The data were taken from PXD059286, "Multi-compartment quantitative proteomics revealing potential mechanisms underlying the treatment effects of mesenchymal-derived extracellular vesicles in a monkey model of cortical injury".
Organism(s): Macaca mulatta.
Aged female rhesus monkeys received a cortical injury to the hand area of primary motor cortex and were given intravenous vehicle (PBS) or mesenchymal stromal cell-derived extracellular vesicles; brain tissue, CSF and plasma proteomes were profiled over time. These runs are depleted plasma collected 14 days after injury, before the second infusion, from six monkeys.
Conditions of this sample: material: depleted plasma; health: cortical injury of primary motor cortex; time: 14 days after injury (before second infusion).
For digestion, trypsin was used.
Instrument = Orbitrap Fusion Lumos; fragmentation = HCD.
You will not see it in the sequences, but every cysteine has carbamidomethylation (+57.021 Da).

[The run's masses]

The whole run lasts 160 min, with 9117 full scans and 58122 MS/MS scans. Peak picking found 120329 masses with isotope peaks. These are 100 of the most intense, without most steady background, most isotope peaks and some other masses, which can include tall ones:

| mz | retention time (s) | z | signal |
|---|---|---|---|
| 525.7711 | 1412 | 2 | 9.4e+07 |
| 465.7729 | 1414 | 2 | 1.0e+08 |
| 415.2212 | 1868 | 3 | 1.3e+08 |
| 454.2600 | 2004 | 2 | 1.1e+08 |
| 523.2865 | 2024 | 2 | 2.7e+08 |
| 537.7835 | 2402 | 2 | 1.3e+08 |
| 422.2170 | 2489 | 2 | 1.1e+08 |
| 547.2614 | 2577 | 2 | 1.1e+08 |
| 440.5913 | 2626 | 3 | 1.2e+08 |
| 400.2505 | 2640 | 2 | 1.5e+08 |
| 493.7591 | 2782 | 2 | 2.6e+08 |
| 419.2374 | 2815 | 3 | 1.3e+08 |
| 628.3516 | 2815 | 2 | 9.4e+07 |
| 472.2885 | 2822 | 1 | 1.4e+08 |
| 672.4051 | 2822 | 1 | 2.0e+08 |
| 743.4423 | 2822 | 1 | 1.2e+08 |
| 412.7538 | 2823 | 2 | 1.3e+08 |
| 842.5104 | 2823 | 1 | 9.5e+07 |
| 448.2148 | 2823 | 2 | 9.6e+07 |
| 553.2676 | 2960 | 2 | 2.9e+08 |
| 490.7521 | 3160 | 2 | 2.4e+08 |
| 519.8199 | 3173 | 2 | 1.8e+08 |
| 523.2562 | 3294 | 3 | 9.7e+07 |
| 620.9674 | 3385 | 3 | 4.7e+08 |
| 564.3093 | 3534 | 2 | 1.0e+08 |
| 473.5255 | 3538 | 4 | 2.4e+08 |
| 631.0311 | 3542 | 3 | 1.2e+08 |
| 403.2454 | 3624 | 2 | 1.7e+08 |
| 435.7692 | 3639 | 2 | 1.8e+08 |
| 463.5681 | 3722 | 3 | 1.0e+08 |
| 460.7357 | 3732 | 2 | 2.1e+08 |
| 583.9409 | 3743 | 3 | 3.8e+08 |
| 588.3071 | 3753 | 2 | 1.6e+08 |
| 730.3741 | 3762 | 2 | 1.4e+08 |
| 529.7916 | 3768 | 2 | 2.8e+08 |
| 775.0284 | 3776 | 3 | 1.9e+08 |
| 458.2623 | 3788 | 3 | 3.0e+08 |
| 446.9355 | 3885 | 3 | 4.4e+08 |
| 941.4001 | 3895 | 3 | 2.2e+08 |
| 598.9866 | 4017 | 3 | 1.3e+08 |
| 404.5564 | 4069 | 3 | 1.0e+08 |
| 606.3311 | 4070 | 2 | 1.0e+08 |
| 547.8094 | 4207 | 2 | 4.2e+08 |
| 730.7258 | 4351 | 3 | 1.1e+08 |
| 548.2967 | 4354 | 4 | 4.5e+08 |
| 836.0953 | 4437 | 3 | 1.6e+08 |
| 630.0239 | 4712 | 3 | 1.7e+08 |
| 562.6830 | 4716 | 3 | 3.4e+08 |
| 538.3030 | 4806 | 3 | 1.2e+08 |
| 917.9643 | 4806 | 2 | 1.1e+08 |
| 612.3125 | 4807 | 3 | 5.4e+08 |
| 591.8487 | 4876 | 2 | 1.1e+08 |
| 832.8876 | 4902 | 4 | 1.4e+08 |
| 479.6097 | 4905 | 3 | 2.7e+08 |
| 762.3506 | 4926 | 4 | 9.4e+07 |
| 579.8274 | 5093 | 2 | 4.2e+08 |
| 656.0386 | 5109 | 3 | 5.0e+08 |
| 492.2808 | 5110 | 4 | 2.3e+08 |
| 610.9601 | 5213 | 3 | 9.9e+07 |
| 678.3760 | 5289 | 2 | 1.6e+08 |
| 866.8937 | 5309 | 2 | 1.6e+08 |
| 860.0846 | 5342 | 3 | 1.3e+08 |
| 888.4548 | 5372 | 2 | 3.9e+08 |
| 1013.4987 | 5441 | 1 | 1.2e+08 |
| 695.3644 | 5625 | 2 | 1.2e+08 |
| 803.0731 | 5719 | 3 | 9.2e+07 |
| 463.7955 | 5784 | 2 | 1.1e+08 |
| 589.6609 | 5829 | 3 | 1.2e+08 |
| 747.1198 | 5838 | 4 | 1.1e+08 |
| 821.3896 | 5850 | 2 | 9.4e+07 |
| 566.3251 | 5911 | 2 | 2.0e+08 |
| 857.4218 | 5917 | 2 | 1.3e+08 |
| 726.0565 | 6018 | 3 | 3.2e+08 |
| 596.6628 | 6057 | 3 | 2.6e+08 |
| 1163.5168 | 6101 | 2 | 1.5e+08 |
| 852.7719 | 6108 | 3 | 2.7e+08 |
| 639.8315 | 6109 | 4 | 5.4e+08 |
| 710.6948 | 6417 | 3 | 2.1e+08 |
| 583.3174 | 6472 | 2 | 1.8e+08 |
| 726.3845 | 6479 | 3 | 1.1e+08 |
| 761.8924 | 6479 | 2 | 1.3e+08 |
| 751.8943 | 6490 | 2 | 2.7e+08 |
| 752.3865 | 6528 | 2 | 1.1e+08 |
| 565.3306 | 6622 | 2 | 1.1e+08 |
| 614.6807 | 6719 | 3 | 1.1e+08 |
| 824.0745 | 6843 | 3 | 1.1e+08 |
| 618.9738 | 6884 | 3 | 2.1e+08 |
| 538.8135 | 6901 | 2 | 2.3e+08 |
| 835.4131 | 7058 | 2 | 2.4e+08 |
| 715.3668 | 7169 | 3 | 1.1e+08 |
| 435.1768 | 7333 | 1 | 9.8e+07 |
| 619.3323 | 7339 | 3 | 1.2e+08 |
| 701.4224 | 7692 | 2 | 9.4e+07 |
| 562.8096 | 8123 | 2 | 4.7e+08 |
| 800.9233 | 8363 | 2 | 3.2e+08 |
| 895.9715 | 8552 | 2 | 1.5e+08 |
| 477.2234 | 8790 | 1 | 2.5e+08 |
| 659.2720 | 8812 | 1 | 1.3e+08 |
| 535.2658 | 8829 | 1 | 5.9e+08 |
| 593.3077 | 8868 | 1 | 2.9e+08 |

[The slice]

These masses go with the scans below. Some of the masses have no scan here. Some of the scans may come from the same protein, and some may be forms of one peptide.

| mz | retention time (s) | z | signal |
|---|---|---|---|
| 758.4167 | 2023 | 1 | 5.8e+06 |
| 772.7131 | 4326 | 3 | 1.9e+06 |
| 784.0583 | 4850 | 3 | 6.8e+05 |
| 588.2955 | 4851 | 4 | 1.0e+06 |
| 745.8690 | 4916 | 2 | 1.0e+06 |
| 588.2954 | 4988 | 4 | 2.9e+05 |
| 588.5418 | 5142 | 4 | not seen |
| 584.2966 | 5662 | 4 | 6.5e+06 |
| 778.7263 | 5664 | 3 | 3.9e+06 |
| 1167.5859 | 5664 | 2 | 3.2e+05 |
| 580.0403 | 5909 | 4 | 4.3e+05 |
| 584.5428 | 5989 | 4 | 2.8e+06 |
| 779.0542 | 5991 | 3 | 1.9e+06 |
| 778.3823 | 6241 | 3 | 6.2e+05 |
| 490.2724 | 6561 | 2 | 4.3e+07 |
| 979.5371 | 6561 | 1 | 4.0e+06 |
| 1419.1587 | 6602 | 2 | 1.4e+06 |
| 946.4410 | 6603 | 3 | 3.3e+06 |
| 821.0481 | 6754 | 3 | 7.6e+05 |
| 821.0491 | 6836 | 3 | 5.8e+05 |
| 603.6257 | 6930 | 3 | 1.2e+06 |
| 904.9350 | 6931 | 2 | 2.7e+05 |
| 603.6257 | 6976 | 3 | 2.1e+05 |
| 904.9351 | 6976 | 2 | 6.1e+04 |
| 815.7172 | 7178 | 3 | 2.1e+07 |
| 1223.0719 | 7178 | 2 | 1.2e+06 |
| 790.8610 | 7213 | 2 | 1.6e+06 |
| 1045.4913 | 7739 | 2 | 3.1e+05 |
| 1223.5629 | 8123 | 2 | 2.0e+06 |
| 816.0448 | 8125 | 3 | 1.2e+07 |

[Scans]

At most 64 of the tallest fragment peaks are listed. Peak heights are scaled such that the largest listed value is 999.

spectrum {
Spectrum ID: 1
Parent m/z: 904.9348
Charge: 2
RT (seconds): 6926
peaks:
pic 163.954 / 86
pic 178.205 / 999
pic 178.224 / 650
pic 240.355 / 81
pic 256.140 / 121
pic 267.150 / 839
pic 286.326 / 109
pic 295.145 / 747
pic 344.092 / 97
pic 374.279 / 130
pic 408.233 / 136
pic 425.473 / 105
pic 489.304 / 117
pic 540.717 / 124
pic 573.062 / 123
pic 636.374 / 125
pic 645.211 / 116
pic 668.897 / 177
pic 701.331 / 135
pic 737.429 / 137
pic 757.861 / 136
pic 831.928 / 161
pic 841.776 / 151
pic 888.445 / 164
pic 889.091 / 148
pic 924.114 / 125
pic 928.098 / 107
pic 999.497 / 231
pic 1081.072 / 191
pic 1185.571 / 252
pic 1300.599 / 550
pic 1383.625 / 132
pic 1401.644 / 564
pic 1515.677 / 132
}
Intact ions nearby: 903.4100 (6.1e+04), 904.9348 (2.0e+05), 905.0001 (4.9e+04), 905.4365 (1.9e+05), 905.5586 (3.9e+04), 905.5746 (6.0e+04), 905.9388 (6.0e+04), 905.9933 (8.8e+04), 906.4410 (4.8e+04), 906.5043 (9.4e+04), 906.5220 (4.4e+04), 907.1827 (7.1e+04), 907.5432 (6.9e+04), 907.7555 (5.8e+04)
Interpretation: FFLTN[Deamidated]GEMMTFDKVK
Probability correct: 99%
From: Mannose-binding protein C (MBL2, A0A1D5R122)
Fragment matches: a(2) at 267.150; b(2) at 295.145; y(3) at 374.279; b(3) at 408.233; y(4) at 489.304; y(5) at 636.374; y(12)^2 at 701.331; y(6) at 737.429; y(13)^2 at 757.861; y(8) at 999.497; y(10) at 1185.571; y(11) at 1300.599; y(12)-H2O at 1383.625; y(12) at 1401.644

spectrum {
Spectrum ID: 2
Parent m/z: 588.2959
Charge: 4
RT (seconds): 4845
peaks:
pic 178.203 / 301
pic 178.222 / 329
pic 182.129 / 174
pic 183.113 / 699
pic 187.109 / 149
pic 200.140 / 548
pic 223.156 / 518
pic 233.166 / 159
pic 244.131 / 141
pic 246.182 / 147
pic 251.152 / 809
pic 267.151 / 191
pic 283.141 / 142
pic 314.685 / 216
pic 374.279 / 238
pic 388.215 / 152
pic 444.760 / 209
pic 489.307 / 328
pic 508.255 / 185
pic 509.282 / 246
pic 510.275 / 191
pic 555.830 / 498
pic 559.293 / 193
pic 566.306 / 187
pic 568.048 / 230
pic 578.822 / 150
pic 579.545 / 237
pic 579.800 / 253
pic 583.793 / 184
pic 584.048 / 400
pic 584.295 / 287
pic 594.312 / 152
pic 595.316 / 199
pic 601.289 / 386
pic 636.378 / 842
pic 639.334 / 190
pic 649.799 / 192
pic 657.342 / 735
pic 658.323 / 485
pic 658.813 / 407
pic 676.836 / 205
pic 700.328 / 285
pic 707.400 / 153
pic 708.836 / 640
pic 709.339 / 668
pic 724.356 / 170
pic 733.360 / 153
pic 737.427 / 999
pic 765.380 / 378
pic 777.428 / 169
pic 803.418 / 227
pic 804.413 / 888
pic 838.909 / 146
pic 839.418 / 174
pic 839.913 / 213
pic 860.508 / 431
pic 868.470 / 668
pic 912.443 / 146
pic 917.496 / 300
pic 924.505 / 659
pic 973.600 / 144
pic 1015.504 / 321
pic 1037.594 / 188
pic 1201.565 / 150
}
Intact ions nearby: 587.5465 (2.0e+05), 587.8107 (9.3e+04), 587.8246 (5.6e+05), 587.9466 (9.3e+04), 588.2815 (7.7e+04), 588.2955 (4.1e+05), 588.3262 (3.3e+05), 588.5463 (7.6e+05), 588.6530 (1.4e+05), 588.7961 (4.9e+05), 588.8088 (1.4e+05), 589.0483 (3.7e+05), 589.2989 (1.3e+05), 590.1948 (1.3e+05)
Relative to scan 1, the neutral mass is about 541.30 Da heavier. Shared peaks include that scan's y(3), y(4), y(5) and y(6).
Interpretation: QVGNKFFLTNGEM[Oxidation]MTFDKVK
Probability correct: 95%
From: Mannose-binding protein C (MBL2, A0A1D5R122)
Fragment matches: a(2) at 200.140; internal DK at 244.131; y(2) at 246.182; b(3)-H2O at 267.151; y(3) at 374.279; y(4) at 489.307; y(8)^2 at 508.255; b(5)-H2O at 509.282; b(5)-NH3 at 510.275; b(10)-H2O^2 at 566.306; precursor-H2O^4 at 583.793; precursor-NH3^4 at 584.048; precursor-NH3^4+i at 584.295; b(11)-NH3^2 at 595.316; y(10)^2 at 601.289; y(5) at 636.378; y(11)-NH3^2 at 649.799; b(6)-NH3 at 657.342; y(12)-CH4SO^2 at 676.836; y(12)-NH3^2 at 700.328; y(12)^2 at 708.836; y(12)^2+i at 709.339; y(6) at 737.427; y(13)^2 at 765.380; b(7)-H2O at 803.418; b(7)-NH3 at 804.413; y(14)^2 at 838.909; y(14)^2+i at 839.418; y(14)^2+2i at 839.913; y(7) at 868.470; y(15)^2 at 912.443; b(8)-NH3 at 917.496; y(8) at 1015.504; y(10) at 1201.565

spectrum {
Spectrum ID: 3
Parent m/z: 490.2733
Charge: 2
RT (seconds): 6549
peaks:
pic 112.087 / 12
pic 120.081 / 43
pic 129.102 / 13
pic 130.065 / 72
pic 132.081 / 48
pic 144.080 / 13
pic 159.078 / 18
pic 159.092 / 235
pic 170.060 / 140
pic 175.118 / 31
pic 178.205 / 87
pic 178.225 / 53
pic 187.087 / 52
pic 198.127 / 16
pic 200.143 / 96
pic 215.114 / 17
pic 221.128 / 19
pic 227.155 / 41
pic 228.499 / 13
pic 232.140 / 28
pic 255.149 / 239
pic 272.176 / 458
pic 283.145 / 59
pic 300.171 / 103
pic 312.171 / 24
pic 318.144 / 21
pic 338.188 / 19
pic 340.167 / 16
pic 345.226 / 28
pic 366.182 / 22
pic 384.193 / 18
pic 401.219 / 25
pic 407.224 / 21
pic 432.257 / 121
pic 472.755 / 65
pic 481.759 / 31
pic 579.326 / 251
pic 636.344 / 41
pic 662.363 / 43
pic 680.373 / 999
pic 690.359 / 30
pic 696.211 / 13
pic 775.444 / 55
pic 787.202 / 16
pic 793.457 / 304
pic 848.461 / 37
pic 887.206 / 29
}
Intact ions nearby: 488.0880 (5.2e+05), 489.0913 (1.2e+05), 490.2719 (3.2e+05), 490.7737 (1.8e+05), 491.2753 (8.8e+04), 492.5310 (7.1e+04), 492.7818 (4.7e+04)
Interpretation: WLTFSLGR
Probability correct: 99%
From: Mannose-binding protein C (MBL2, A0A1D5R122)
Fragment matches: immonium R-NH3 at 112.087; immonium F at 120.081; immonium W at 159.092; y(1) at 175.118; y(2)-NH3 at 215.114; y(2) at 232.140; a(2) at 272.176; b(2) at 300.171; y(3) at 345.226; b(3) at 401.219; y(4) at 432.257; precursor-NH3^2 at 481.759; y(5) at 579.326; y(6)-H2O at 662.363; y(6) at 680.373; y(7)-H2O at 775.444; y(7) at 793.457

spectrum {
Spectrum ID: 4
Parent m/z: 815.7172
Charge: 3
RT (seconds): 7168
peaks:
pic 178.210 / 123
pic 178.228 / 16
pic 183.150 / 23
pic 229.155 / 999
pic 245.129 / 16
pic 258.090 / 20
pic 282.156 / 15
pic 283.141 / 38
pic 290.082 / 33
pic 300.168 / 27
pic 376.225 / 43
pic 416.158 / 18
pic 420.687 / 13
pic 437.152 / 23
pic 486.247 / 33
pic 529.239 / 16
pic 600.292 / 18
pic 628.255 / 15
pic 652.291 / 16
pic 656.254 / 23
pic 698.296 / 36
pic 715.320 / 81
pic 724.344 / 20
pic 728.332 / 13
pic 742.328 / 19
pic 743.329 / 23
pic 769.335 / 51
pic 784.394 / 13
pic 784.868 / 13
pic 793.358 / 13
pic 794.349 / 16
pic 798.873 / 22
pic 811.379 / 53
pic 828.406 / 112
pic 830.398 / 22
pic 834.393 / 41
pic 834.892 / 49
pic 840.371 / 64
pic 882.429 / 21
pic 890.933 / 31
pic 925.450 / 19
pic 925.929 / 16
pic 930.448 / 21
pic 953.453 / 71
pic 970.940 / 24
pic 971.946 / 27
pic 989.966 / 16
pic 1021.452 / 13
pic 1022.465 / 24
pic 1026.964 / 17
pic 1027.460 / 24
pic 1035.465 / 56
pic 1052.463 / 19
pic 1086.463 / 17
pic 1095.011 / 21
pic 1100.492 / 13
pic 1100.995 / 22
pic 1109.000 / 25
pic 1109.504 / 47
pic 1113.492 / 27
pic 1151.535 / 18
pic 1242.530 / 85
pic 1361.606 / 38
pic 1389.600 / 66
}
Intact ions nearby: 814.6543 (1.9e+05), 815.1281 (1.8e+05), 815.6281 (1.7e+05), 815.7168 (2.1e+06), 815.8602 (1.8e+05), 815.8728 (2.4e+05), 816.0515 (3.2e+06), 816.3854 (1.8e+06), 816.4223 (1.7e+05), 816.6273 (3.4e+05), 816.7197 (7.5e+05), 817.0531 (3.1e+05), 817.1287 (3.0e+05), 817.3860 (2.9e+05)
Interpretation: NGKWNDIPCSSSHLALCEFPI
Probability correct: 99%
From: Mannose-binding protein C (MBL2, A0A1D5R122)
Fragment matches: y(2) at 229.155; internal FP at 245.129; internal PC at 258.090; b(3)-H2O at 282.156; b(3)-NH3 at 283.141; internal CE at 290.082; b(3) at 300.168; y(3) at 376.225; internal WND at 416.158; internal CEF at 437.152; b(4) at 486.247; b(5) at 600.292; internal PCSSSH at 656.254; b(6)-NH3 at 698.296; b(6) at 715.320; b(13)^2 at 742.328; b(14)^2 at 798.873; b(7)-NH3 at 811.379; b(7) at 828.406; b(15)^2 at 834.393; b(15)^2+i at 834.892; b(16)-NH3^2 at 882.429; b(16)^2 at 890.933; b(8) at 925.450; b(17)^2 at 970.940; y(17)-NH3^2 at 971.946; b(18)-NH3^2 at 1026.964; b(18)-NH3^2+i at 1027.460; b(18)^2 at 1035.465; b(19)-NH3^2 at 1100.492; b(19)-NH3^2+i at 1100.995; b(19)^2 at 1109.000; b(19)^2+i at 1109.504; b(11)-NH3 at 1242.530

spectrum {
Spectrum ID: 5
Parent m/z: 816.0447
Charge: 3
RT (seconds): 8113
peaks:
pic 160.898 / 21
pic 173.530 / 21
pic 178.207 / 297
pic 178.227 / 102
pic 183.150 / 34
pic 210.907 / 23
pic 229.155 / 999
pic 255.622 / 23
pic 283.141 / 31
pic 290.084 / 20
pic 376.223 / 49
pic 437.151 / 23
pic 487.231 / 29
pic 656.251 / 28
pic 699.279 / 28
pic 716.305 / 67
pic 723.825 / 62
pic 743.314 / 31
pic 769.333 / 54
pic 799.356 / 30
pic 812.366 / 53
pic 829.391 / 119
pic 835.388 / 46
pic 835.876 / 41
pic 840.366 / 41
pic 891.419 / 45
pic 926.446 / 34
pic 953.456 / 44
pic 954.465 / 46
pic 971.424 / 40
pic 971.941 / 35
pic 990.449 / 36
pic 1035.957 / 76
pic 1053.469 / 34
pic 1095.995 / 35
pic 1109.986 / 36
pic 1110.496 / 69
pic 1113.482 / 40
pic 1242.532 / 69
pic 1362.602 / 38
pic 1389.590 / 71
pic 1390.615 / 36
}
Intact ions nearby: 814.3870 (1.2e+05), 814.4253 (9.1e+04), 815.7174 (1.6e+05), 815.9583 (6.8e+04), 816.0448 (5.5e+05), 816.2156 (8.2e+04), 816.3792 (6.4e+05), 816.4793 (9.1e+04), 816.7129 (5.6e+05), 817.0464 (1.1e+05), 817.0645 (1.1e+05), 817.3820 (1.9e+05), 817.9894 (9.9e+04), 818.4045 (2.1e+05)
Compared with scan 4, this peptide measures about 0.98 Da heavier. The peaks in common include scan 4's y(2) and y(3). Moved by the same mass, divided by the ion's charge: scan 4's b(4) to 487.231, b(6) to 716.305, b(7) to 829.391, b(8) to 926.446, b(14)^2 to 799.356.
Interpretation: N[Deamidated]GKWNDIPCSSSHLALCEFPI
Probability correct: 85%
From: Mannose-binding protein C (MBL2, A0A1D5R122)
Fragment matches: y(2) at 229.155; b(3)-H2O at 283.141; y(3) at 376.223; internal CEF at 437.151; b(4) at 487.231; internal PCSSSH at 656.251; b(6)-NH3 at 699.279; b(6) at 716.305; b(14)^2 at 799.356; b(7)-NH3 at 812.366; b(7) at 829.391; b(16)^2 at 891.419; b(8) at 926.446; b(17)^2 at 971.424; y(17)-NH3^2 at 971.941; b(18)^2 at 1035.957; b(11)-H2O at 1242.532

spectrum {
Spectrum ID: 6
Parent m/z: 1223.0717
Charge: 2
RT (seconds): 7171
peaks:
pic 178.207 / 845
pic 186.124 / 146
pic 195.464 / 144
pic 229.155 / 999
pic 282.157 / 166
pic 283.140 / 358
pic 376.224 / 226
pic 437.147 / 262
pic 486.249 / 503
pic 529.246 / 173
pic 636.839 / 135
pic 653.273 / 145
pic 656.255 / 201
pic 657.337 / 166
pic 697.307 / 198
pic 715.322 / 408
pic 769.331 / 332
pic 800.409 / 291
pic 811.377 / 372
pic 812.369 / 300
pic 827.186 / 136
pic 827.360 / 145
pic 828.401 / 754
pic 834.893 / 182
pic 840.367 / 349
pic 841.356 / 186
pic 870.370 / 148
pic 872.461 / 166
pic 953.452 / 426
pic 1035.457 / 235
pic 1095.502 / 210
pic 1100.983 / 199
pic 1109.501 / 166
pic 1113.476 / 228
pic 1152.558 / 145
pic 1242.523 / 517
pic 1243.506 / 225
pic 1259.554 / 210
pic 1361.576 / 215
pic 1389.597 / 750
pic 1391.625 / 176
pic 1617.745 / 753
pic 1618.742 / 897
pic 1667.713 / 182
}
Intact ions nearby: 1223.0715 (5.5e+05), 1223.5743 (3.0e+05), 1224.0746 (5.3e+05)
The same neutral mass as scan 4, at another charge and at about the same time. Shared peaks include scan 4's b(4), b(6), b(7), b(18)^2, y(2) and y(3).
Interpretation: NGKWNDIPCSSSHLALCEFPI
Probability correct: 90%
From: Mannose-binding protein C (MBL2, A0A1D5R122)
Fragment matches: internal GK at 186.124; y(2) at 229.155; b(3)-H2O at 282.157; b(3)-NH3 at 283.140; y(3) at 376.224; internal CEF at 437.147; b(4) at 486.249; internal WNDI at 529.246; b(6)-H2O at 697.307; b(6) at 715.322; a(7) at 800.409; b(7)-NH3 at 811.377; b(7) at 828.401; b(18)^2 at 1035.457; b(11)-NH3 at 1242.523; b(11) at 1259.554; y(14) at 1617.745; y(14)+i at 1618.742

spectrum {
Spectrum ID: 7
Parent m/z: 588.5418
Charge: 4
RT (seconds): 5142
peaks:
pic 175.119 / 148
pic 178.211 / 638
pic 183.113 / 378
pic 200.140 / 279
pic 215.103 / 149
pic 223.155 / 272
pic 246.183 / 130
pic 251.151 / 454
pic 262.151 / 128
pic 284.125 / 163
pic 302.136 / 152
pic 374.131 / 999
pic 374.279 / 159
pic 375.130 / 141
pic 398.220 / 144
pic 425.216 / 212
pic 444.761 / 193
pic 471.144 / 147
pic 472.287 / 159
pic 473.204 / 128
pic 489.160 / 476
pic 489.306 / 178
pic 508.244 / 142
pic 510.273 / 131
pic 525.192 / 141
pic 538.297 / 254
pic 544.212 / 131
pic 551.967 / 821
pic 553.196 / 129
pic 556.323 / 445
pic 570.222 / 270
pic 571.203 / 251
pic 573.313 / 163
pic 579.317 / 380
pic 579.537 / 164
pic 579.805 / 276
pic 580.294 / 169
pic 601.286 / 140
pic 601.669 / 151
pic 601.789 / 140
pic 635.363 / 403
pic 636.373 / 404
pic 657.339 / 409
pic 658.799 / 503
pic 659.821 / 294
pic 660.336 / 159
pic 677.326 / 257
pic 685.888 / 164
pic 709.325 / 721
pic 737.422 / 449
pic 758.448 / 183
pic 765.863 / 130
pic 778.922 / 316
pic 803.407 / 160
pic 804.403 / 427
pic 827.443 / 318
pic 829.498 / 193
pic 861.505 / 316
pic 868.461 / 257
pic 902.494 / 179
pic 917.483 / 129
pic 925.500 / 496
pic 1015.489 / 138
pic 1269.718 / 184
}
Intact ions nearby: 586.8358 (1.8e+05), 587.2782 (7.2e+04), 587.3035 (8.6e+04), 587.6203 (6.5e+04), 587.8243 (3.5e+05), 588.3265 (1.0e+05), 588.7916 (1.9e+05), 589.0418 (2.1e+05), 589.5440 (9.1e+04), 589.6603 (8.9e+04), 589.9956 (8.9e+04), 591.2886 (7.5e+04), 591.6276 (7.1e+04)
Against scan 2, this peptide measures about 0.98 Da heavier. The peaks in common include that scan's y(3), y(4), y(5), y(6), y(7), y(8), y(8)^2 and y(10)^2. Shifted by that mass, divided by the ion's charge: scan 2's y(12)^2 to 709.325, y(13)^2 to 765.863.
Interpretation: QVGNKFFLTN[Deamidated]GEM[Oxidation]MTFDKVK
Probability correct: 90%
Alternatives: QVGNKFFLTN[Deamidated]GEMM[Oxidation]TFDKVK (5%)
The site of the modification is ambiguous.
From: Mannose-binding protein C (MBL2, A0A1D5R122)
Fragment matches (top candidate): a(2) at 200.140; y(2) at 246.183; y(3) at 374.279; y(4) at 489.306; y(8)^2 at 508.244; b(5)-NH3 at 510.273; y(10)^2 at 601.286; y(10)^2+i at 601.789; y(5) at 636.373; b(6)-NH3 at 657.339; y(11)^2 at 658.799; b(12)-H2O^2 at 659.821; y(12)-CH4SO^2 at 677.326; y(12)^2 at 709.325; y(6) at 737.422; y(13)^2 at 765.863; b(7)-NH3 at 804.403; y(7) at 868.461; b(8)-NH3 at 917.483; y(8) at 1015.489

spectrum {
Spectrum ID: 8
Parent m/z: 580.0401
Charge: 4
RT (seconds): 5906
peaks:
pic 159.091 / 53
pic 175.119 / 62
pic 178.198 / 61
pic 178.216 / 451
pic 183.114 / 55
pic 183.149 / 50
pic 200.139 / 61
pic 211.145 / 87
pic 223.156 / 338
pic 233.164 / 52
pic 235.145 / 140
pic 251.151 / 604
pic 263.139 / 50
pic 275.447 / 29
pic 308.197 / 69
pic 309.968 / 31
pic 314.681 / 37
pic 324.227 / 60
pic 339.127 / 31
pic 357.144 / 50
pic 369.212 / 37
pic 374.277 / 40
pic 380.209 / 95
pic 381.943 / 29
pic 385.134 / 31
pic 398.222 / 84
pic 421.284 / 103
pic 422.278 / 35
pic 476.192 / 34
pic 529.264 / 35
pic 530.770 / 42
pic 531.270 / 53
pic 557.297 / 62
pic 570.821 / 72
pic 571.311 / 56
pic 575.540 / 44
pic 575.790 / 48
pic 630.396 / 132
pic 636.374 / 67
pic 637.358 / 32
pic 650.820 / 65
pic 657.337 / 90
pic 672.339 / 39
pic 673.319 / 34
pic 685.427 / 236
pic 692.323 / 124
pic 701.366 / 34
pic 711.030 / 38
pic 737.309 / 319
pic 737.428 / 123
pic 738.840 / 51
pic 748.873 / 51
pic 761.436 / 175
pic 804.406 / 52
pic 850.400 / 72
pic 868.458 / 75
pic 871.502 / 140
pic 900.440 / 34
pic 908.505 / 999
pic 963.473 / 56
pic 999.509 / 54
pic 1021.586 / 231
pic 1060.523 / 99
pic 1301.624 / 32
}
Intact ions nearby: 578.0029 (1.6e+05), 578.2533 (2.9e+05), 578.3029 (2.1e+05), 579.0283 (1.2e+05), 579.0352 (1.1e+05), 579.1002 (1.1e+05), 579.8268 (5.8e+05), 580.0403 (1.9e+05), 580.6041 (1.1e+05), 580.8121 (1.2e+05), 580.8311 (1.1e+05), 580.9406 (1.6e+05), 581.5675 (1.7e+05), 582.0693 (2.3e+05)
Compared with scan 2, this peptide measures about 33.02 Da lighter. The peaks in common include that scan's y(3), y(5), y(6) and y(7).
Interpretation: [Gln->pyro-Glu]-QVGNKFFLTNGEMMTFDKVK
Probability correct: 90%
From: Mannose-binding protein C (MBL2, A0A1D5R122)
Fragment matches: a(2) at 183.114; y(6)^2 at 369.212; y(3) at 374.277; precursor-H2O^4 at 575.540; precursor-NH3^4 at 575.790; y(5) at 636.374; b(12)-H2O^2 at 650.820; b(6) at 657.337; y(12)-NH3^2 at 692.323; y(6) at 737.428; y(13)-NH3^2 at 748.873; b(7) at 804.406; y(7) at 868.458; y(8) at 999.509; b(12)-NH3 at 1301.624

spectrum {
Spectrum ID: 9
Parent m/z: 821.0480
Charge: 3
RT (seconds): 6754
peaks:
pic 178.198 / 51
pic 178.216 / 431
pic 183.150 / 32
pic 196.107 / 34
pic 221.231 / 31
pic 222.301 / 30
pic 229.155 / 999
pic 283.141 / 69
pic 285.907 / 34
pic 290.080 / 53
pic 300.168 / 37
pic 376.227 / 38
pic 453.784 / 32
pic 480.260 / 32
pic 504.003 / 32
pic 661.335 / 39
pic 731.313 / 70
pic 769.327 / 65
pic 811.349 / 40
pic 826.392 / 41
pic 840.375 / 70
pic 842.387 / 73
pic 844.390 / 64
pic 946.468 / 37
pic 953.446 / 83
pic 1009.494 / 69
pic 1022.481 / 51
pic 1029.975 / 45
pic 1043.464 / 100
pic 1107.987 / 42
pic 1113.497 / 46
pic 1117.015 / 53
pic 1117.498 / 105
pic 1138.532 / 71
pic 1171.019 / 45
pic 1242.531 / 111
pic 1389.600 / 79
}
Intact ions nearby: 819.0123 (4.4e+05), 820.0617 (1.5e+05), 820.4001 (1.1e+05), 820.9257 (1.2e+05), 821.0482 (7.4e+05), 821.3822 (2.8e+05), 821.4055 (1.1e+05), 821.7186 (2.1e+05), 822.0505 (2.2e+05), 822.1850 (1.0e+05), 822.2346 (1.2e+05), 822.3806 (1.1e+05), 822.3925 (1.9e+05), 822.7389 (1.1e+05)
Interpretation: NGKW[Oxidation]NDIPCSSSHLALCEFPI
Probability correct: 40%
From: Mannose-binding protein C (MBL2, A0A1D5R122), if the peptide is right
Fragment matches: y(2) at 229.155; b(3)-NH3 at 283.141; internal CE at 290.080; b(3) at 300.168; y(3) at 376.227; b(6) at 731.313; b(7)-H2O at 826.392; b(15)^2 at 842.387; b(7) at 844.390; b(18)^2 at 1043.464; b(19)-H2O^2 at 1107.987; b(19)^2 at 1117.015

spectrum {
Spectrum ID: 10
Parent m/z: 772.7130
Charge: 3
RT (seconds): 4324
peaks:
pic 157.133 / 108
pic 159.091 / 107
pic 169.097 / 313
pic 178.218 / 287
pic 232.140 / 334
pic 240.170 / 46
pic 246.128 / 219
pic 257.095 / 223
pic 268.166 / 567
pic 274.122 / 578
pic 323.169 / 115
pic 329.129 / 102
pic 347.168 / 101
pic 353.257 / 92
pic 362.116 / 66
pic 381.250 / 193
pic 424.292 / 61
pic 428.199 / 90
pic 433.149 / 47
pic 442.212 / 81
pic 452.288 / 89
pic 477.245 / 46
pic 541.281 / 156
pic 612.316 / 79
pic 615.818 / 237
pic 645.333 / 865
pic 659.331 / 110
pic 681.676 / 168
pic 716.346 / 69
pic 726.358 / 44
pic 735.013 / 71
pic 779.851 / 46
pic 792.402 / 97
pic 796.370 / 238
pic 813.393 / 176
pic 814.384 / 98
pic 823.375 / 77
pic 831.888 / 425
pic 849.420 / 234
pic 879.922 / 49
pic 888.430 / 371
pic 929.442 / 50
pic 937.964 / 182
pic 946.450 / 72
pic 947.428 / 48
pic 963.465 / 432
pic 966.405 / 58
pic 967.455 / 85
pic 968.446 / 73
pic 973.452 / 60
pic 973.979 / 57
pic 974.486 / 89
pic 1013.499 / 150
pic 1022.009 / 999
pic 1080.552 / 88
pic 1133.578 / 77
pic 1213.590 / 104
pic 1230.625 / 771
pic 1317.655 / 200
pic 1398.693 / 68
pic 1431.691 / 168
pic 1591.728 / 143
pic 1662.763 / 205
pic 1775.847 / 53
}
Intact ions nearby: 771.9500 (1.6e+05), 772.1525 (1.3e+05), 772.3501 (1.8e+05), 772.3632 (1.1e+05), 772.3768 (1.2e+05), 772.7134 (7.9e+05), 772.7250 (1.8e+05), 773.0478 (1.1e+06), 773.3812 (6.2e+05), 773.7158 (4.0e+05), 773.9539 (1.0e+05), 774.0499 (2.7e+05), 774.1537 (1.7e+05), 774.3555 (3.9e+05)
Interpretation: ICPAVIACNSPGINGFP[Oxidation]GKDGR
Probability correct: 75%
From: Mannose-binding protein C (MBL2, A0A1D5R122), if the peptide is right
Fragment matches: internal PA at 169.097; y(2) at 232.140; a(2) at 246.128; internal PAV at 268.166; b(2) at 274.122; y(6)^2 at 323.169; internal CPA at 329.129; y(3) at 347.168; internal CNS at 362.116; internal PAVI at 381.250; internal CPAV at 428.199; internal ACNS at 433.149; b(4) at 442.212; internal PAVIA at 452.288; b(5) at 541.281; internal PAVIAC at 612.316; y(12)^2 at 615.818; y(6) at 645.333; y(13)^2 at 659.331; y(20)^3 at 681.676; y(14)^2 at 716.346; y(21)^3 at 735.013; y(7) at 792.402; y(15)^2 at 796.370; y(16)-NH3^2 at 823.375; y(16)^2 at 831.888; y(8) at 849.420; y(17)-NH3^2 at 879.922; y(17)^2 at 888.430; y(18)-NH3^2 at 929.442; y(18)^2 at 937.964; y(9) at 963.465; y(20)-NH3^2 at 1013.499; y(20)^2 at 1022.009; y(11) at 1133.578; y(12)-NH3 at 1213.590; y(12) at 1230.625; y(13) at 1317.655; y(14) at 1431.691; y(15) at 1591.728; y(16) at 1662.763; y(17) at 1775.847

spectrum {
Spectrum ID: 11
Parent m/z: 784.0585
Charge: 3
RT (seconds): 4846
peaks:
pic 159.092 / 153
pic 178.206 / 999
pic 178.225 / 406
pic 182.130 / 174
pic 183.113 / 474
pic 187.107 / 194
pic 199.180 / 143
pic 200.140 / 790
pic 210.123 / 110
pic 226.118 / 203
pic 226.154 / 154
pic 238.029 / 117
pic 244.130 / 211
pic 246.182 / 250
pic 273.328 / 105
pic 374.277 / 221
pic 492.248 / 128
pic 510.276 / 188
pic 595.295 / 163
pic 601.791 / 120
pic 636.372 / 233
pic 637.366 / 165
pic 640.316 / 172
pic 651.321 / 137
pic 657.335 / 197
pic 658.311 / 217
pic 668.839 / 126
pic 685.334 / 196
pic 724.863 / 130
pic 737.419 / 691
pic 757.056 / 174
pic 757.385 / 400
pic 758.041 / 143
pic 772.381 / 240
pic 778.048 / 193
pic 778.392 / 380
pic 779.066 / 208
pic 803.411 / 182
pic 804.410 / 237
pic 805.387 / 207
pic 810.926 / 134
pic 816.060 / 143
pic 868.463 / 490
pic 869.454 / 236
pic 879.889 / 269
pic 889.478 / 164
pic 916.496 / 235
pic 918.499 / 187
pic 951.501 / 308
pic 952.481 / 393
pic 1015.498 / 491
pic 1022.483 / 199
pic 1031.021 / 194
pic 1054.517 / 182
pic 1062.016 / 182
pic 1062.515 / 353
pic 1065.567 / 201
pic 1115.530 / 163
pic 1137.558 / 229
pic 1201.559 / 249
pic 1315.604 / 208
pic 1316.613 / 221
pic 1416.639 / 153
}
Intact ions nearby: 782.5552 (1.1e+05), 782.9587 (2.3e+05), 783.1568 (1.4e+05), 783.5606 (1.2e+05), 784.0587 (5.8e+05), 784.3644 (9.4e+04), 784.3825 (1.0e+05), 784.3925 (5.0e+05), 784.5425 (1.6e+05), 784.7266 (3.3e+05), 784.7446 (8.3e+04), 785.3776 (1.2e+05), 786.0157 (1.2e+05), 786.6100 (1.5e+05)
Same neutral mass as scan 2, at another charge and at about the same time. Recurring here: that scan's y(2), y(3), y(5), y(6), y(7), y(8) and y(10).
Interpretation: QVGNKFFLTNGEM[Oxidation]MTFDKVK
Probability correct: 90%
Alternatives: QVGNKFFLTNGEMM[Oxidation]TFDKVK (5%)
The site of the modification is ambiguous.
From: Mannose-binding protein C (MBL2, A0A1D5R122)
Fragment matches (top candidate): a(2) at 200.140; b(2)-H2O at 210.123; y(2) at 246.182; y(3) at 374.277; internal TFDK at 492.248; y(5) at 636.372; b(6)-NH3 at 657.335; y(11)^2 at 658.311; y(6) at 737.419; precursor-H2O^3 at 778.048; b(7)-NH3 at 804.410; y(7) at 868.463; y(8)-CH4SO at 951.501; y(8) at 1015.498; y(18)^2 at 1062.016; y(18)^2+i at 1062.515; y(10)-CH4SO at 1137.558; y(10) at 1201.559; y(11) at 1315.604; y(11)+i at 1316.613; y(12) at 1416.639

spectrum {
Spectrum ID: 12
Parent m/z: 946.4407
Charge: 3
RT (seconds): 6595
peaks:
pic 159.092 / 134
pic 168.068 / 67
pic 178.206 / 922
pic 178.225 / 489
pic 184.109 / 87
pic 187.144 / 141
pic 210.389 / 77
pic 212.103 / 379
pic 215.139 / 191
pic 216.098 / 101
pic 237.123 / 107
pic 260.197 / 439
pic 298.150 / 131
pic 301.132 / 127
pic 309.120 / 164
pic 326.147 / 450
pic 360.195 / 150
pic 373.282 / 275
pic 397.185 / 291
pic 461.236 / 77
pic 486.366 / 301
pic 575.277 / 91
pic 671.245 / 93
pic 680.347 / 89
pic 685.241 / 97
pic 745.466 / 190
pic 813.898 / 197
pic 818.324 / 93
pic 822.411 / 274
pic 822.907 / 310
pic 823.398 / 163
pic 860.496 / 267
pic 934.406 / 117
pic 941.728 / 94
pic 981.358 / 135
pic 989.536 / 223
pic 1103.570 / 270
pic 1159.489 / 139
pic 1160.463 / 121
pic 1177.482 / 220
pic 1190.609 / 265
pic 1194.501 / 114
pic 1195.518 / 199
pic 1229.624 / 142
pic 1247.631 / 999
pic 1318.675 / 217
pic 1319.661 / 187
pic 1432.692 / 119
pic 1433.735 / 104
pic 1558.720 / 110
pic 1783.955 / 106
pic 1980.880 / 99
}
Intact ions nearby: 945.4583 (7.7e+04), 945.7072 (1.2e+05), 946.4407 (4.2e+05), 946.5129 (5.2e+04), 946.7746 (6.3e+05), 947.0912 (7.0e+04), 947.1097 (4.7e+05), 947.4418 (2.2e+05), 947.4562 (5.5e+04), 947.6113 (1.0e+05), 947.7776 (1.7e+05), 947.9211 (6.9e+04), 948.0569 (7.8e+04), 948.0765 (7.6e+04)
Interpretation: LTYTNWNDGEPNNAGSNEDCVLLLK
Probability correct: 99%
From: Mannose-binding protein C (MBL2, A0A1D5R122)
Fragment matches: immonium W at 159.092; internal PN-CO at 184.109; y(3)^2 at 187.144; internal PN at 212.103; b(2) at 215.139; internal TN at 216.098; y(2) at 260.197; internal NW at 301.132; internal PNN at 326.147; b(3)-H2O at 360.195; y(3) at 373.282; internal PNNA at 397.185; b(4)-H2O at 461.236; y(4) at 486.366; b(5)-H2O at 575.277; y(6) at 745.466; y(15)-NH3^2 at 813.898; y(15)^2 at 822.411; y(15)^2+i at 822.907; y(7) at 860.496; y(8) at 989.536; y(9) at 1103.570; b(10)-NH3 at 1177.482; y(10) at 1190.609; b(10) at 1194.501; y(11)-H2O at 1229.624; y(11) at 1247.631; y(12) at 1318.675

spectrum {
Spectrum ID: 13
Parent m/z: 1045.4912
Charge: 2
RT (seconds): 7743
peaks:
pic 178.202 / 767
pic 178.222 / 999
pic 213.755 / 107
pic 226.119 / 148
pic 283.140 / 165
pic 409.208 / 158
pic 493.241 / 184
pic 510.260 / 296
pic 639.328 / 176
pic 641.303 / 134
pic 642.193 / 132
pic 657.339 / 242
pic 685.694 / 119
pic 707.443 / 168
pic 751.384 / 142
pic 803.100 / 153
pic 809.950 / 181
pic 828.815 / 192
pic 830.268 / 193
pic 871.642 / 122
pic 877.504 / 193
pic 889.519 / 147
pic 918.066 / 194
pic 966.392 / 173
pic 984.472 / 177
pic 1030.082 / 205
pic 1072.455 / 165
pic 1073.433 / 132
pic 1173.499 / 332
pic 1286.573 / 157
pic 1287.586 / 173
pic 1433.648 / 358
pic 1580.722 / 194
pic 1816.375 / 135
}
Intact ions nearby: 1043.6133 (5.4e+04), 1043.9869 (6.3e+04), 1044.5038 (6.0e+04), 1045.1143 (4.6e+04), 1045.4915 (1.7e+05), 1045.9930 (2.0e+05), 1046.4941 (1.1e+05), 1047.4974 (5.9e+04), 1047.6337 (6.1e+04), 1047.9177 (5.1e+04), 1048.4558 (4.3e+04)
Compared with scan 8, the neutral mass is about 227.16 Da lighter. Recurring here: scan 8's b(6). Moved by the same mass: that scan's y(5) to 409.208 (y(3) here), y(7) to 641.303 (y(5) here).
Interpretation: [Gln->pyro-Glu]-QVGNKFFLTNGEMMTFDK
Probability correct: 90%
From: Mannose-binding protein C (MBL2, A0A1D5R122)
Fragment matches: y(3) at 409.208; b(5)-NH3 at 493.241; b(5) at 510.260; b(6)-H2O at 639.328; y(5) at 641.303; b(6) at 657.339; y(9) at 1072.455; y(10) at 1173.499; y(11) at 1286.573; y(11)+i at 1287.586; y(12) at 1433.648; b(14) at 1580.722

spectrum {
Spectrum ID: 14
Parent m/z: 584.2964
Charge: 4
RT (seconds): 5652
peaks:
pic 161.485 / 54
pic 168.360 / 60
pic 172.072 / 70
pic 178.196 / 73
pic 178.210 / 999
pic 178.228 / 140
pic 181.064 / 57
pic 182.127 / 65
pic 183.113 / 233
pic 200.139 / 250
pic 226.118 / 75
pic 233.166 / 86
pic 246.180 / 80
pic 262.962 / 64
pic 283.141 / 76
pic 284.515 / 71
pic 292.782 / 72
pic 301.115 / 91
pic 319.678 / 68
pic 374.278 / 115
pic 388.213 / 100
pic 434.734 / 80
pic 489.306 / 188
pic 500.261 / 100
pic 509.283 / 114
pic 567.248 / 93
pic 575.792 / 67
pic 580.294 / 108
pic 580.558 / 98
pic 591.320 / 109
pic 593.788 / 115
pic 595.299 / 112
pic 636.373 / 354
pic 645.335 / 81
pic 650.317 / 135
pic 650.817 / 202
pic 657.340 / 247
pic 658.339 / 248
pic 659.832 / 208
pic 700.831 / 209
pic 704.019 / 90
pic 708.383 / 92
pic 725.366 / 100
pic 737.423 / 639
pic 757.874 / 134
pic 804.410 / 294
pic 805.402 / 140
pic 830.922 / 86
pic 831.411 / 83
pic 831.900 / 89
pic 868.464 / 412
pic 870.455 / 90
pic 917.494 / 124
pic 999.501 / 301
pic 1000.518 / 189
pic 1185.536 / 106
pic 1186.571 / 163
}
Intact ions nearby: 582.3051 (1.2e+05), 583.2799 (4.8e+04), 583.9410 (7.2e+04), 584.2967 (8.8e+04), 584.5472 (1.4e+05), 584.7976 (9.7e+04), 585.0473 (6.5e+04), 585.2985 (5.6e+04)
Against scan 11, the neutral mass is about 16.00 Da lighter. Shared peaks include that scan's y(2), y(3), y(5), y(6) and y(7). Moved by the same mass, divided by the ion's charge: scan 11's y(8) to 999.501, y(11)^2 to 650.317.
Interpretation: QVGNKFFLTNGEMMTFDKVK
Probability correct: 99%
From: Mannose-binding protein C (MBL2, A0A1D5R122)
Fragment matches: internal GN at 172.072; a(2) at 200.139; y(2) at 246.180; internal NGE at 301.115; y(3) at 374.278; y(7)^2 at 434.734; y(4) at 489.306; y(8)^2 at 500.261; b(5)-H2O at 509.283; b(11)-NH3^2 at 595.299; y(5) at 636.373; y(11)^2 at 650.317; y(11)^2+i at 650.817; b(6)-NH3 at 657.340; b(12)-NH3^2 at 659.832; y(12)^2 at 700.831; y(6) at 737.423; b(7)-NH3 at 804.410; y(14)^2 at 830.922; y(7) at 868.464; b(8)-NH3 at 917.494; y(8) at 999.501

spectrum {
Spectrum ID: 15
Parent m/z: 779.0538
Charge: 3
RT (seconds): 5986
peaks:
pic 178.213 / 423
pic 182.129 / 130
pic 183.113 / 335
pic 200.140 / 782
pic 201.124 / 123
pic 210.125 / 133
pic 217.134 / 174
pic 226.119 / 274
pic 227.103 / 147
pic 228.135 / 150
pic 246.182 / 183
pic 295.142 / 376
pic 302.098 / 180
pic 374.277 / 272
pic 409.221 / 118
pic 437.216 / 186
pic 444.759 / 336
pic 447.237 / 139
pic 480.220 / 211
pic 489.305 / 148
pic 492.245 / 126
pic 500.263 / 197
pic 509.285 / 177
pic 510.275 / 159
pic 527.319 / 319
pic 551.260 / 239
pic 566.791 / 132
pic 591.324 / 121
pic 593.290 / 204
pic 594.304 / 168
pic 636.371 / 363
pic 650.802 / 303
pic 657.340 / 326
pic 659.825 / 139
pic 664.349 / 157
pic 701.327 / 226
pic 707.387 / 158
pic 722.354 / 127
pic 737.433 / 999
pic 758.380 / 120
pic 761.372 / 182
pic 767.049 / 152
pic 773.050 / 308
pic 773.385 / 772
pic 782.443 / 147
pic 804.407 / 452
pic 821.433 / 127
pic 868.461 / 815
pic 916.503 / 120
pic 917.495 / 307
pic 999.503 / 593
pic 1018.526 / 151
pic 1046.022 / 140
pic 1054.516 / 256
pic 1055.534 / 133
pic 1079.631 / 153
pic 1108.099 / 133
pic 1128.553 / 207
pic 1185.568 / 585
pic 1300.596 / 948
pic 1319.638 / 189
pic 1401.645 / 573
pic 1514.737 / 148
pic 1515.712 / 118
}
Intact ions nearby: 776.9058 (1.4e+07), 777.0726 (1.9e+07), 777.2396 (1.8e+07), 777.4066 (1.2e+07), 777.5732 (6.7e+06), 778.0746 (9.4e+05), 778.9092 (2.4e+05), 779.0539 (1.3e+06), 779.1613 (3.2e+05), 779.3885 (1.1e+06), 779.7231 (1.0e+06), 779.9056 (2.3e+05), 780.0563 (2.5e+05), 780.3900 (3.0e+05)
Against scan 14, this peptide measures about 0.98 Da heavier. Recurring here: that scan's y(2), y(3), y(4), y(5), y(7) and y(8). Shifted by that mass, divided by the ion's charge: scan 14's y(11)^2 to 650.802, y(12)^2 to 701.327.
Interpretation: QVGNKFFLTN[Deamidated]GEMMTFDKVK
Probability correct: 99%
From: Mannose-binding protein C (MBL2, A0A1D5R122)
Fragment matches: a(2) at 200.140; b(2)-H2O at 210.125; b(2) at 228.135; y(2) at 246.182; internal N[Deamidated]GE at 302.098; y(3) at 374.277; internal GNKF at 447.237; y(4) at 489.305; internal TFDK at 492.245; b(5)-H2O at 509.285; b(10)-H2O^2 at 566.791; y(10)^2 at 593.290; y(5) at 636.371; y(11)^2 at 650.802; b(6)-NH3 at 657.340; b(12)-H2O^2 at 659.825; y(12)^2 at 701.327; precursor-H2O^3 at 773.050; precursor-NH3^3 at 773.385; b(7)-NH3 at 804.407; b(7) at 821.433; y(7) at 868.461; b(8)-H2O at 916.503; b(8)-NH3 at 917.495; y(8) at 999.503; y(18)^2 at 1054.516; y(9) at 1128.553; y(10) at 1185.568; y(11) at 1300.596; b(12)-NH3 at 1319.638; y(12) at 1401.645; y(13) at 1514.737

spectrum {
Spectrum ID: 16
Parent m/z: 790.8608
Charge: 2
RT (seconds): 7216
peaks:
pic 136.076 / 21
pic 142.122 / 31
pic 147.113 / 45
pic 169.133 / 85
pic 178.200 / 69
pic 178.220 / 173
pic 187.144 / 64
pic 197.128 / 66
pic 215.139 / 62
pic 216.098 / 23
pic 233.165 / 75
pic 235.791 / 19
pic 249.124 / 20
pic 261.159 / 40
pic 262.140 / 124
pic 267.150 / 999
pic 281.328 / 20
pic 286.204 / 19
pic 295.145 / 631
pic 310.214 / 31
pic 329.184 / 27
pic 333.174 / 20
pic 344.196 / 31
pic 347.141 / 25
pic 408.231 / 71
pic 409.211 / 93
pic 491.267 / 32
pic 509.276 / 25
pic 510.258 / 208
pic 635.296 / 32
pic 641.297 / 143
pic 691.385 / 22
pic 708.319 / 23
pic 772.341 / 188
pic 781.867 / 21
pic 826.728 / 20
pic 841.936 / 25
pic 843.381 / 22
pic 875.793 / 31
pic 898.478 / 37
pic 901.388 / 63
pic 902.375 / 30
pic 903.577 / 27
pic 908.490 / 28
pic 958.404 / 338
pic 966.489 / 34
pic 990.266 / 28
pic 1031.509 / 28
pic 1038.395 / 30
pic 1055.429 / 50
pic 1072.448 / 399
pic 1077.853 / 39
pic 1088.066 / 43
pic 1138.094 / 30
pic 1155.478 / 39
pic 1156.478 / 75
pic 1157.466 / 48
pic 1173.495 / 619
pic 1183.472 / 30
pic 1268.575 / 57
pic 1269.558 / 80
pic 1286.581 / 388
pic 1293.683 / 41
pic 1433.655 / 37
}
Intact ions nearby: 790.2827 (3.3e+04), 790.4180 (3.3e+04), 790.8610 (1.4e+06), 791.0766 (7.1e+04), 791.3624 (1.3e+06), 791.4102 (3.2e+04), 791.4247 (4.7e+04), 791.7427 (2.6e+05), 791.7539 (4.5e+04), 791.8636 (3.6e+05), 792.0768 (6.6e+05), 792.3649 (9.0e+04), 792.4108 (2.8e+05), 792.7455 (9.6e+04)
Relative to scan 1, this peptide measures about 228.15 Da lighter. Recurring here: that scan's b(2) and b(3). Moved by the same mass: that scan's y(11) to 1072.448 (y(9) here), y(12) to 1173.495 (y(10) here).
Interpretation: FFLTNGEMMTFDK
Probability correct: 99%
From: Mannose-binding protein C (MBL2, A0A1D5R122)
Fragment matches: y(1) at 147.113; internal LT-CO at 187.144; internal LT-H2O at 197.128; internal LT at 215.139; internal TN at 216.098; internal FL-CO at 233.165; internal TF at 249.124; internal FL at 261.159; y(2) at 262.140; a(2) at 267.150; b(2) at 295.145; internal LTN at 329.184; b(3) at 408.231; y(3) at 409.211; b(4)-H2O at 491.267; b(4) at 509.276; y(4) at 510.258; y(5) at 641.297; y(12)-H2O^2 at 708.319; y(6) at 772.341; y(7) at 901.388; y(8) at 958.404; y(9)-NH3 at 1055.429; y(9) at 1072.448; b(10)-NH3 at 1155.478; y(10)-NH3 at 1156.478; y(10) at 1173.495; y(11)-H2O at 1268.575; y(11)-NH3 at 1269.558; y(11) at 1286.581; y(12) at 1433.655

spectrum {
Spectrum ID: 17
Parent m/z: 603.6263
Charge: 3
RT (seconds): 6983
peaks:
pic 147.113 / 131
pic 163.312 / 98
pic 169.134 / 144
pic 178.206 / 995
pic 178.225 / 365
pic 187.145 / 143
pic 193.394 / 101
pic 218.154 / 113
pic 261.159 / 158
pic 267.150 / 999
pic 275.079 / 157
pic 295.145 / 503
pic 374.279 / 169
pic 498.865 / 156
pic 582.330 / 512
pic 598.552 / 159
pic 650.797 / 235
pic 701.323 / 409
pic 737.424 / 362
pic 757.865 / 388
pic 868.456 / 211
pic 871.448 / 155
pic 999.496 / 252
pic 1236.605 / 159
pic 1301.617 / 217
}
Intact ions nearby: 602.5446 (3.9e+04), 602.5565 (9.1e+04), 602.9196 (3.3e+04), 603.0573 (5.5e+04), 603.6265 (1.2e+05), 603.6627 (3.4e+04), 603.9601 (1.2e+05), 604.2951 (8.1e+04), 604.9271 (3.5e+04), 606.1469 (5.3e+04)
The same neutral mass as scan 1, in a different charge state. The peaks in common include that scan's b(2), y(3), y(6), y(8), y(12)^2 and y(13)^2.
Interpretation: FFLTN[Deamidated]GEMMTFDKVK
Probability correct: 95%
From: Mannose-binding protein C (MBL2, A0A1D5R122)
Fragment matches: y(1) at 147.113; internal FL at 261.159; a(2) at 267.150; b(2) at 295.145; y(3) at 374.279; y(11)^2 at 650.797; y(12)^2 at 701.323; y(6) at 737.424; y(13)^2 at 757.865; y(7) at 868.456; y(8) at 999.496

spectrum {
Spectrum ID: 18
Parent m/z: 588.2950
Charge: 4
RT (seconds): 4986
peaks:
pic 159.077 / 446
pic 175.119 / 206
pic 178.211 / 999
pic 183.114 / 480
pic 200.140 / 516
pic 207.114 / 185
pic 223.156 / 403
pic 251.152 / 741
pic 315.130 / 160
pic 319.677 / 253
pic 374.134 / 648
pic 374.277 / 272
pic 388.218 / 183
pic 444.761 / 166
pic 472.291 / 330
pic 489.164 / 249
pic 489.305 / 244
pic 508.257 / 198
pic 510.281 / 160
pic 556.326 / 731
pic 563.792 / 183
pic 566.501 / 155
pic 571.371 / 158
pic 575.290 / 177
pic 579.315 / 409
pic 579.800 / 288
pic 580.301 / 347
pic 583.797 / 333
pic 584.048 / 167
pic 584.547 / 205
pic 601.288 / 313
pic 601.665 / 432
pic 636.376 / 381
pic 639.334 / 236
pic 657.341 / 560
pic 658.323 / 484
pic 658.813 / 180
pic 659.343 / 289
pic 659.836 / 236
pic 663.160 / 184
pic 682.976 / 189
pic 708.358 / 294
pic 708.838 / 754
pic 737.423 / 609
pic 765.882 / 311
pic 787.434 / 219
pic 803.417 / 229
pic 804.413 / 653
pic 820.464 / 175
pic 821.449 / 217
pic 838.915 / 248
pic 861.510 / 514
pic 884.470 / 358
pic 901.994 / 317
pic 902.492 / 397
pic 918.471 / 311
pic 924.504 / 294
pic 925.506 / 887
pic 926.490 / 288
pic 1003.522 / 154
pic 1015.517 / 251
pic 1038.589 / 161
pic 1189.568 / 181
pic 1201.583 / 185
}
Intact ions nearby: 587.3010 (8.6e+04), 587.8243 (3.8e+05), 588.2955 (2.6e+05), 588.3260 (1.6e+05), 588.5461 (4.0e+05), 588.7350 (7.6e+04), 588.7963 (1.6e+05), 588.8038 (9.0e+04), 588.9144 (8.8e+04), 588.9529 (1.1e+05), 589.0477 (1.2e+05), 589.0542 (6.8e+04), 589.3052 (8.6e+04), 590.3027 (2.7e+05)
The same neutral mass as scan 11, in a different charge state, but 2 min later. A modification may sit on another residue here, which would move the fragments between the two sites. Recurring here: scan 11's y(3), y(5), y(6), y(8), y(10) and y(11)^2.
Interpretation: QVGNKFFLTNGEMM[Oxidation]TFDKVK
Probability correct: 90%
Alternatives: QVGNKFFLTNGEM[Oxidation]MTFDKVK (10%)
The site of the modification is ambiguous.
From: Mannose-binding protein C (MBL2, A0A1D5R122)
Fragment matches (top candidate): a(2) at 200.140; y(3) at 374.277; y(4) at 489.305; y(8)^2 at 508.257; b(5)-NH3 at 510.281; precursor-H2O^4 at 583.797; precursor-NH3^4 at 584.048; y(10)^2 at 601.288; y(5) at 636.376; b(6)-NH3 at 657.341; y(11)^2 at 658.323; b(12)-H2O^2 at 659.343; b(12)-NH3^2 at 659.836; y(18)^3 at 708.358; y(12)^2 at 708.838; y(6) at 737.423; b(7)-H2O at 803.417; b(7)-NH3 at 804.413; y(7)-CH4SO at 820.464; b(7) at 821.449; y(14)^2 at 838.915; y(7) at 884.470; y(8) at 1015.517; y(10) at 1201.583

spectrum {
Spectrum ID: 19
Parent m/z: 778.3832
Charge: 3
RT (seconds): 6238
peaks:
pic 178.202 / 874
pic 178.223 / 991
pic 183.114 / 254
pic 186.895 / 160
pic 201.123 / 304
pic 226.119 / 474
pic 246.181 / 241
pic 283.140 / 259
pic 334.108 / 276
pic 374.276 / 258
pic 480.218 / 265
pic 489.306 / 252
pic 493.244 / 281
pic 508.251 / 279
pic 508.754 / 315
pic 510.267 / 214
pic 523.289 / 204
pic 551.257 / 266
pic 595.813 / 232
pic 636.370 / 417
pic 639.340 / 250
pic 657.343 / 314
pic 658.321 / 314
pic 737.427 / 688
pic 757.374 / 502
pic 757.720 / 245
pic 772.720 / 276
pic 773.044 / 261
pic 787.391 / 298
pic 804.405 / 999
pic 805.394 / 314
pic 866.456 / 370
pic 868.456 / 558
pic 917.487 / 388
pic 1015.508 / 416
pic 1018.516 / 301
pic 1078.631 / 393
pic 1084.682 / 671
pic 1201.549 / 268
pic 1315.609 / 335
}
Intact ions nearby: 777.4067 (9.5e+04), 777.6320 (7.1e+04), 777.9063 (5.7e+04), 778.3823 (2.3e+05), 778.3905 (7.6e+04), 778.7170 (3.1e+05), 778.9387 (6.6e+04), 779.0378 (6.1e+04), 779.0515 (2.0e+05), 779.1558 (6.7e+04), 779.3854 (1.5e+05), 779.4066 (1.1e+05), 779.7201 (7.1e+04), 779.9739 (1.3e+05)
Compared with scan 8, the neutral mass is about 16.00 Da heavier. Shared peaks include that scan's b(6), b(7), y(3), y(5), y(6) and y(7). Shifted by that mass: that scan's y(8) to 1015.508.
Interpretation: [Gln->pyro-Glu]-QVGNKFFLTNGEM[Oxidation]MTFDKVK
Probability correct: 95%
Alternatives: [Gln->pyro-Glu]-QVGNKFFLTNGEMM[Oxidation]TFDKVK (5%)
The site of the modification is ambiguous.
From: Mannose-binding protein C (MBL2, A0A1D5R122)
Fragment matches (top candidate): a(2) at 183.114; y(2) at 246.181; internal GEM[Oxidation] at 334.108; y(3) at 374.276; y(4) at 489.306; b(5)-NH3 at 493.244; y(8)^2 at 508.251; y(8)^2+i at 508.754; b(5) at 510.267; y(5) at 636.370; b(6) at 657.343; y(6) at 737.427; precursor-NH3^3 at 772.720; b(7)-NH3 at 787.391; b(7) at 804.405; y(7) at 868.456; b(8) at 917.487; y(8) at 1015.508; b(9) at 1018.516; y(10) at 1201.549; y(11) at 1315.609

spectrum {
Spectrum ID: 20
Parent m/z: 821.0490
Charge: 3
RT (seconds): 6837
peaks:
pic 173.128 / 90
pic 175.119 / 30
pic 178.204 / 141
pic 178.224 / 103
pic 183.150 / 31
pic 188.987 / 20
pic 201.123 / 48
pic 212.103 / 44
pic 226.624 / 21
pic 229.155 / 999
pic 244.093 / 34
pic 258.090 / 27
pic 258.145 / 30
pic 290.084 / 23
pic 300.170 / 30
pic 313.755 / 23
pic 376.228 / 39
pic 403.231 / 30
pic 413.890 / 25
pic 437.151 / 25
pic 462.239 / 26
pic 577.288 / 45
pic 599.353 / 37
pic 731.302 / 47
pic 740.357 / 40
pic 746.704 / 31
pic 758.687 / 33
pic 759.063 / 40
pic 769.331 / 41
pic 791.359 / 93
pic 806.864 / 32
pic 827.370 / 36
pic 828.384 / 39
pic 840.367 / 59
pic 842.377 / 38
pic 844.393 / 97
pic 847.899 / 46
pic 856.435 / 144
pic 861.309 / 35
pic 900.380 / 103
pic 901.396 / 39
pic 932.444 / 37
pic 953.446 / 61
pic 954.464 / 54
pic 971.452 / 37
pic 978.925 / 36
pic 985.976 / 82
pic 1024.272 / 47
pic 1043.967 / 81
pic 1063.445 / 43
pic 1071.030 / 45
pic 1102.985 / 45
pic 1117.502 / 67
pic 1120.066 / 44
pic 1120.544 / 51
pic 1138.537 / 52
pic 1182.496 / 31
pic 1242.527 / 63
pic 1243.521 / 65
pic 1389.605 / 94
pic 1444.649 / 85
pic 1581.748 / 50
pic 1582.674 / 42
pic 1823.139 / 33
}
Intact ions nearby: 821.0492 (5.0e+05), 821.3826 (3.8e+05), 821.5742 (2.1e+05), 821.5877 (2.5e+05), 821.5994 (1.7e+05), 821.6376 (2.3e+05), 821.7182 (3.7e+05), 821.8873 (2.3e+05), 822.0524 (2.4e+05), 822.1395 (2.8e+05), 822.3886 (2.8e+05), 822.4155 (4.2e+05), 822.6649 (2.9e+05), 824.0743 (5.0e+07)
Interpretation: NGKW[Oxidation]NDIPCSSSHLALCEFPI
Probability correct: 35%
From: Mannose-binding protein C (MBL2, A0A1D5R122), if the peptide is right
Fragment matches: y(2) at 229.155; b(3) at 300.170; y(3) at 376.228; internal CEF at 437.151; b(6) at 731.302; b(14)^2 at 806.864; b(7)-NH3 at 827.370; b(15)^2 at 842.377; b(7) at 844.393; y(17)-H2O^2 at 971.452; b(17)^2 at 978.925

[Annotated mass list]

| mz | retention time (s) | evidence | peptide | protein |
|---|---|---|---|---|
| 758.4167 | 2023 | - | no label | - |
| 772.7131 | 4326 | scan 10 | ICPAVIACNSPGINGFP[Oxidation]GKDGR (uncertain) | MBL2, if the peptide is right |
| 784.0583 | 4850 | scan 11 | QVGNKFFLTNGEM[Oxidation]MTFDKVK (site uncertain) | MBL2 |
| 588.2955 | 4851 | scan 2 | QVGNKFFLTNGEM[Oxidation]MTFDKVK | MBL2 |
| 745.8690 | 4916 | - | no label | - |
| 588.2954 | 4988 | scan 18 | QVGNKFFLTNGEMM[Oxidation]TFDKVK (site uncertain) | MBL2 |
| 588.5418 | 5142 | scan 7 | QVGNKFFLTN[Deamidated]GEM[Oxidation]MTFDKVK (site uncertain) | MBL2 |
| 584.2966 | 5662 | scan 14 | QVGNKFFLTNGEMMTFDKVK | MBL2 |
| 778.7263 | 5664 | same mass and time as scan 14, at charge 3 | QVGNKFFLTNGEMMTFDKVK | MBL2 |
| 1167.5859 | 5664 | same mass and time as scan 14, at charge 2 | QVGNKFFLTNGEMMTFDKVK | MBL2 |
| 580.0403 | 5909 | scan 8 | [Gln->pyro-Glu]-QVGNKFFLTNGEMMTFDKVK | MBL2 |
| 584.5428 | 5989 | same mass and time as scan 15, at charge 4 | QVGNKFFLTN[Deamidated]GEMMTFDKVK | MBL2 |
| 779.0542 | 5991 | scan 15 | QVGNKFFLTN[Deamidated]GEMMTFDKVK | MBL2 |
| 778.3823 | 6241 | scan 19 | [Gln->pyro-Glu]-QVGNKFFLTNGEM[Oxidation]MTFDKVK (site uncertain) | MBL2 |
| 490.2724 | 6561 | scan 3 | WLTFSLGR | MBL2 |
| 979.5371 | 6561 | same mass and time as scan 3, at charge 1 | WLTFSLGR | MBL2 |
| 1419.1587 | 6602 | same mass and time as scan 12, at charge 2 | LTYTNWNDGEPNNAGSNEDCVLLLK | MBL2 |
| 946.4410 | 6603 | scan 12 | LTYTNWNDGEPNNAGSNEDCVLLLK | MBL2 |
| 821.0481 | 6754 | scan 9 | NGKW[Oxidation]NDIPCSSSHLALCEFPI (only a guess) | MBL2, if the peptide is right |
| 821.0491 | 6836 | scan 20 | NGKW[Oxidation]NDIPCSSSHLALCEFPI (only a guess) | MBL2, if the peptide is right |
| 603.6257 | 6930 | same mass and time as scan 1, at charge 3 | FFLTN[Deamidated]GEMMTFDKVK | MBL2 |
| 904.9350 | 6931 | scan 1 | FFLTN[Deamidated]GEMMTFDKVK | MBL2 |
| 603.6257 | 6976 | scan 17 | FFLTN[Deamidated]GEMMTFDKVK | MBL2 |
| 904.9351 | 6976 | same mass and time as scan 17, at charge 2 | FFLTN[Deamidated]GEMMTFDKVK | MBL2 |
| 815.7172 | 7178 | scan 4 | NGKWNDIPCSSSHLALCEFPI | MBL2 |
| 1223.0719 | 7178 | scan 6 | NGKWNDIPCSSSHLALCEFPI | MBL2 |
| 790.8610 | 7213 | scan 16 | FFLTNGEMMTFDK | MBL2 |
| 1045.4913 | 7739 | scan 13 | [Gln->pyro-Glu]-QVGNKFFLTNGEMMTFDK | MBL2 |
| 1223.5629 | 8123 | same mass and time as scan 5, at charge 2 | N[Deamidated]GKWNDIPCSSSHLALCEFPI | MBL2 |
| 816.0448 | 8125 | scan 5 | N[Deamidated]GKWNDIPCSSSHLALCEFPI | MBL2 |

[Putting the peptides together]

- Scans 1, 2, 3, 4, 5, 6, 7, 8, 11, 12, 13, 14, 15, 16, 17, 18 and 19: 7 peptides of Mannose-binding protein C (MBL2, A0A1D5R122). These scans cover residues 132-159 and 210-255 of its 255 residues. Scans 9, 10 and 20 may belong here too.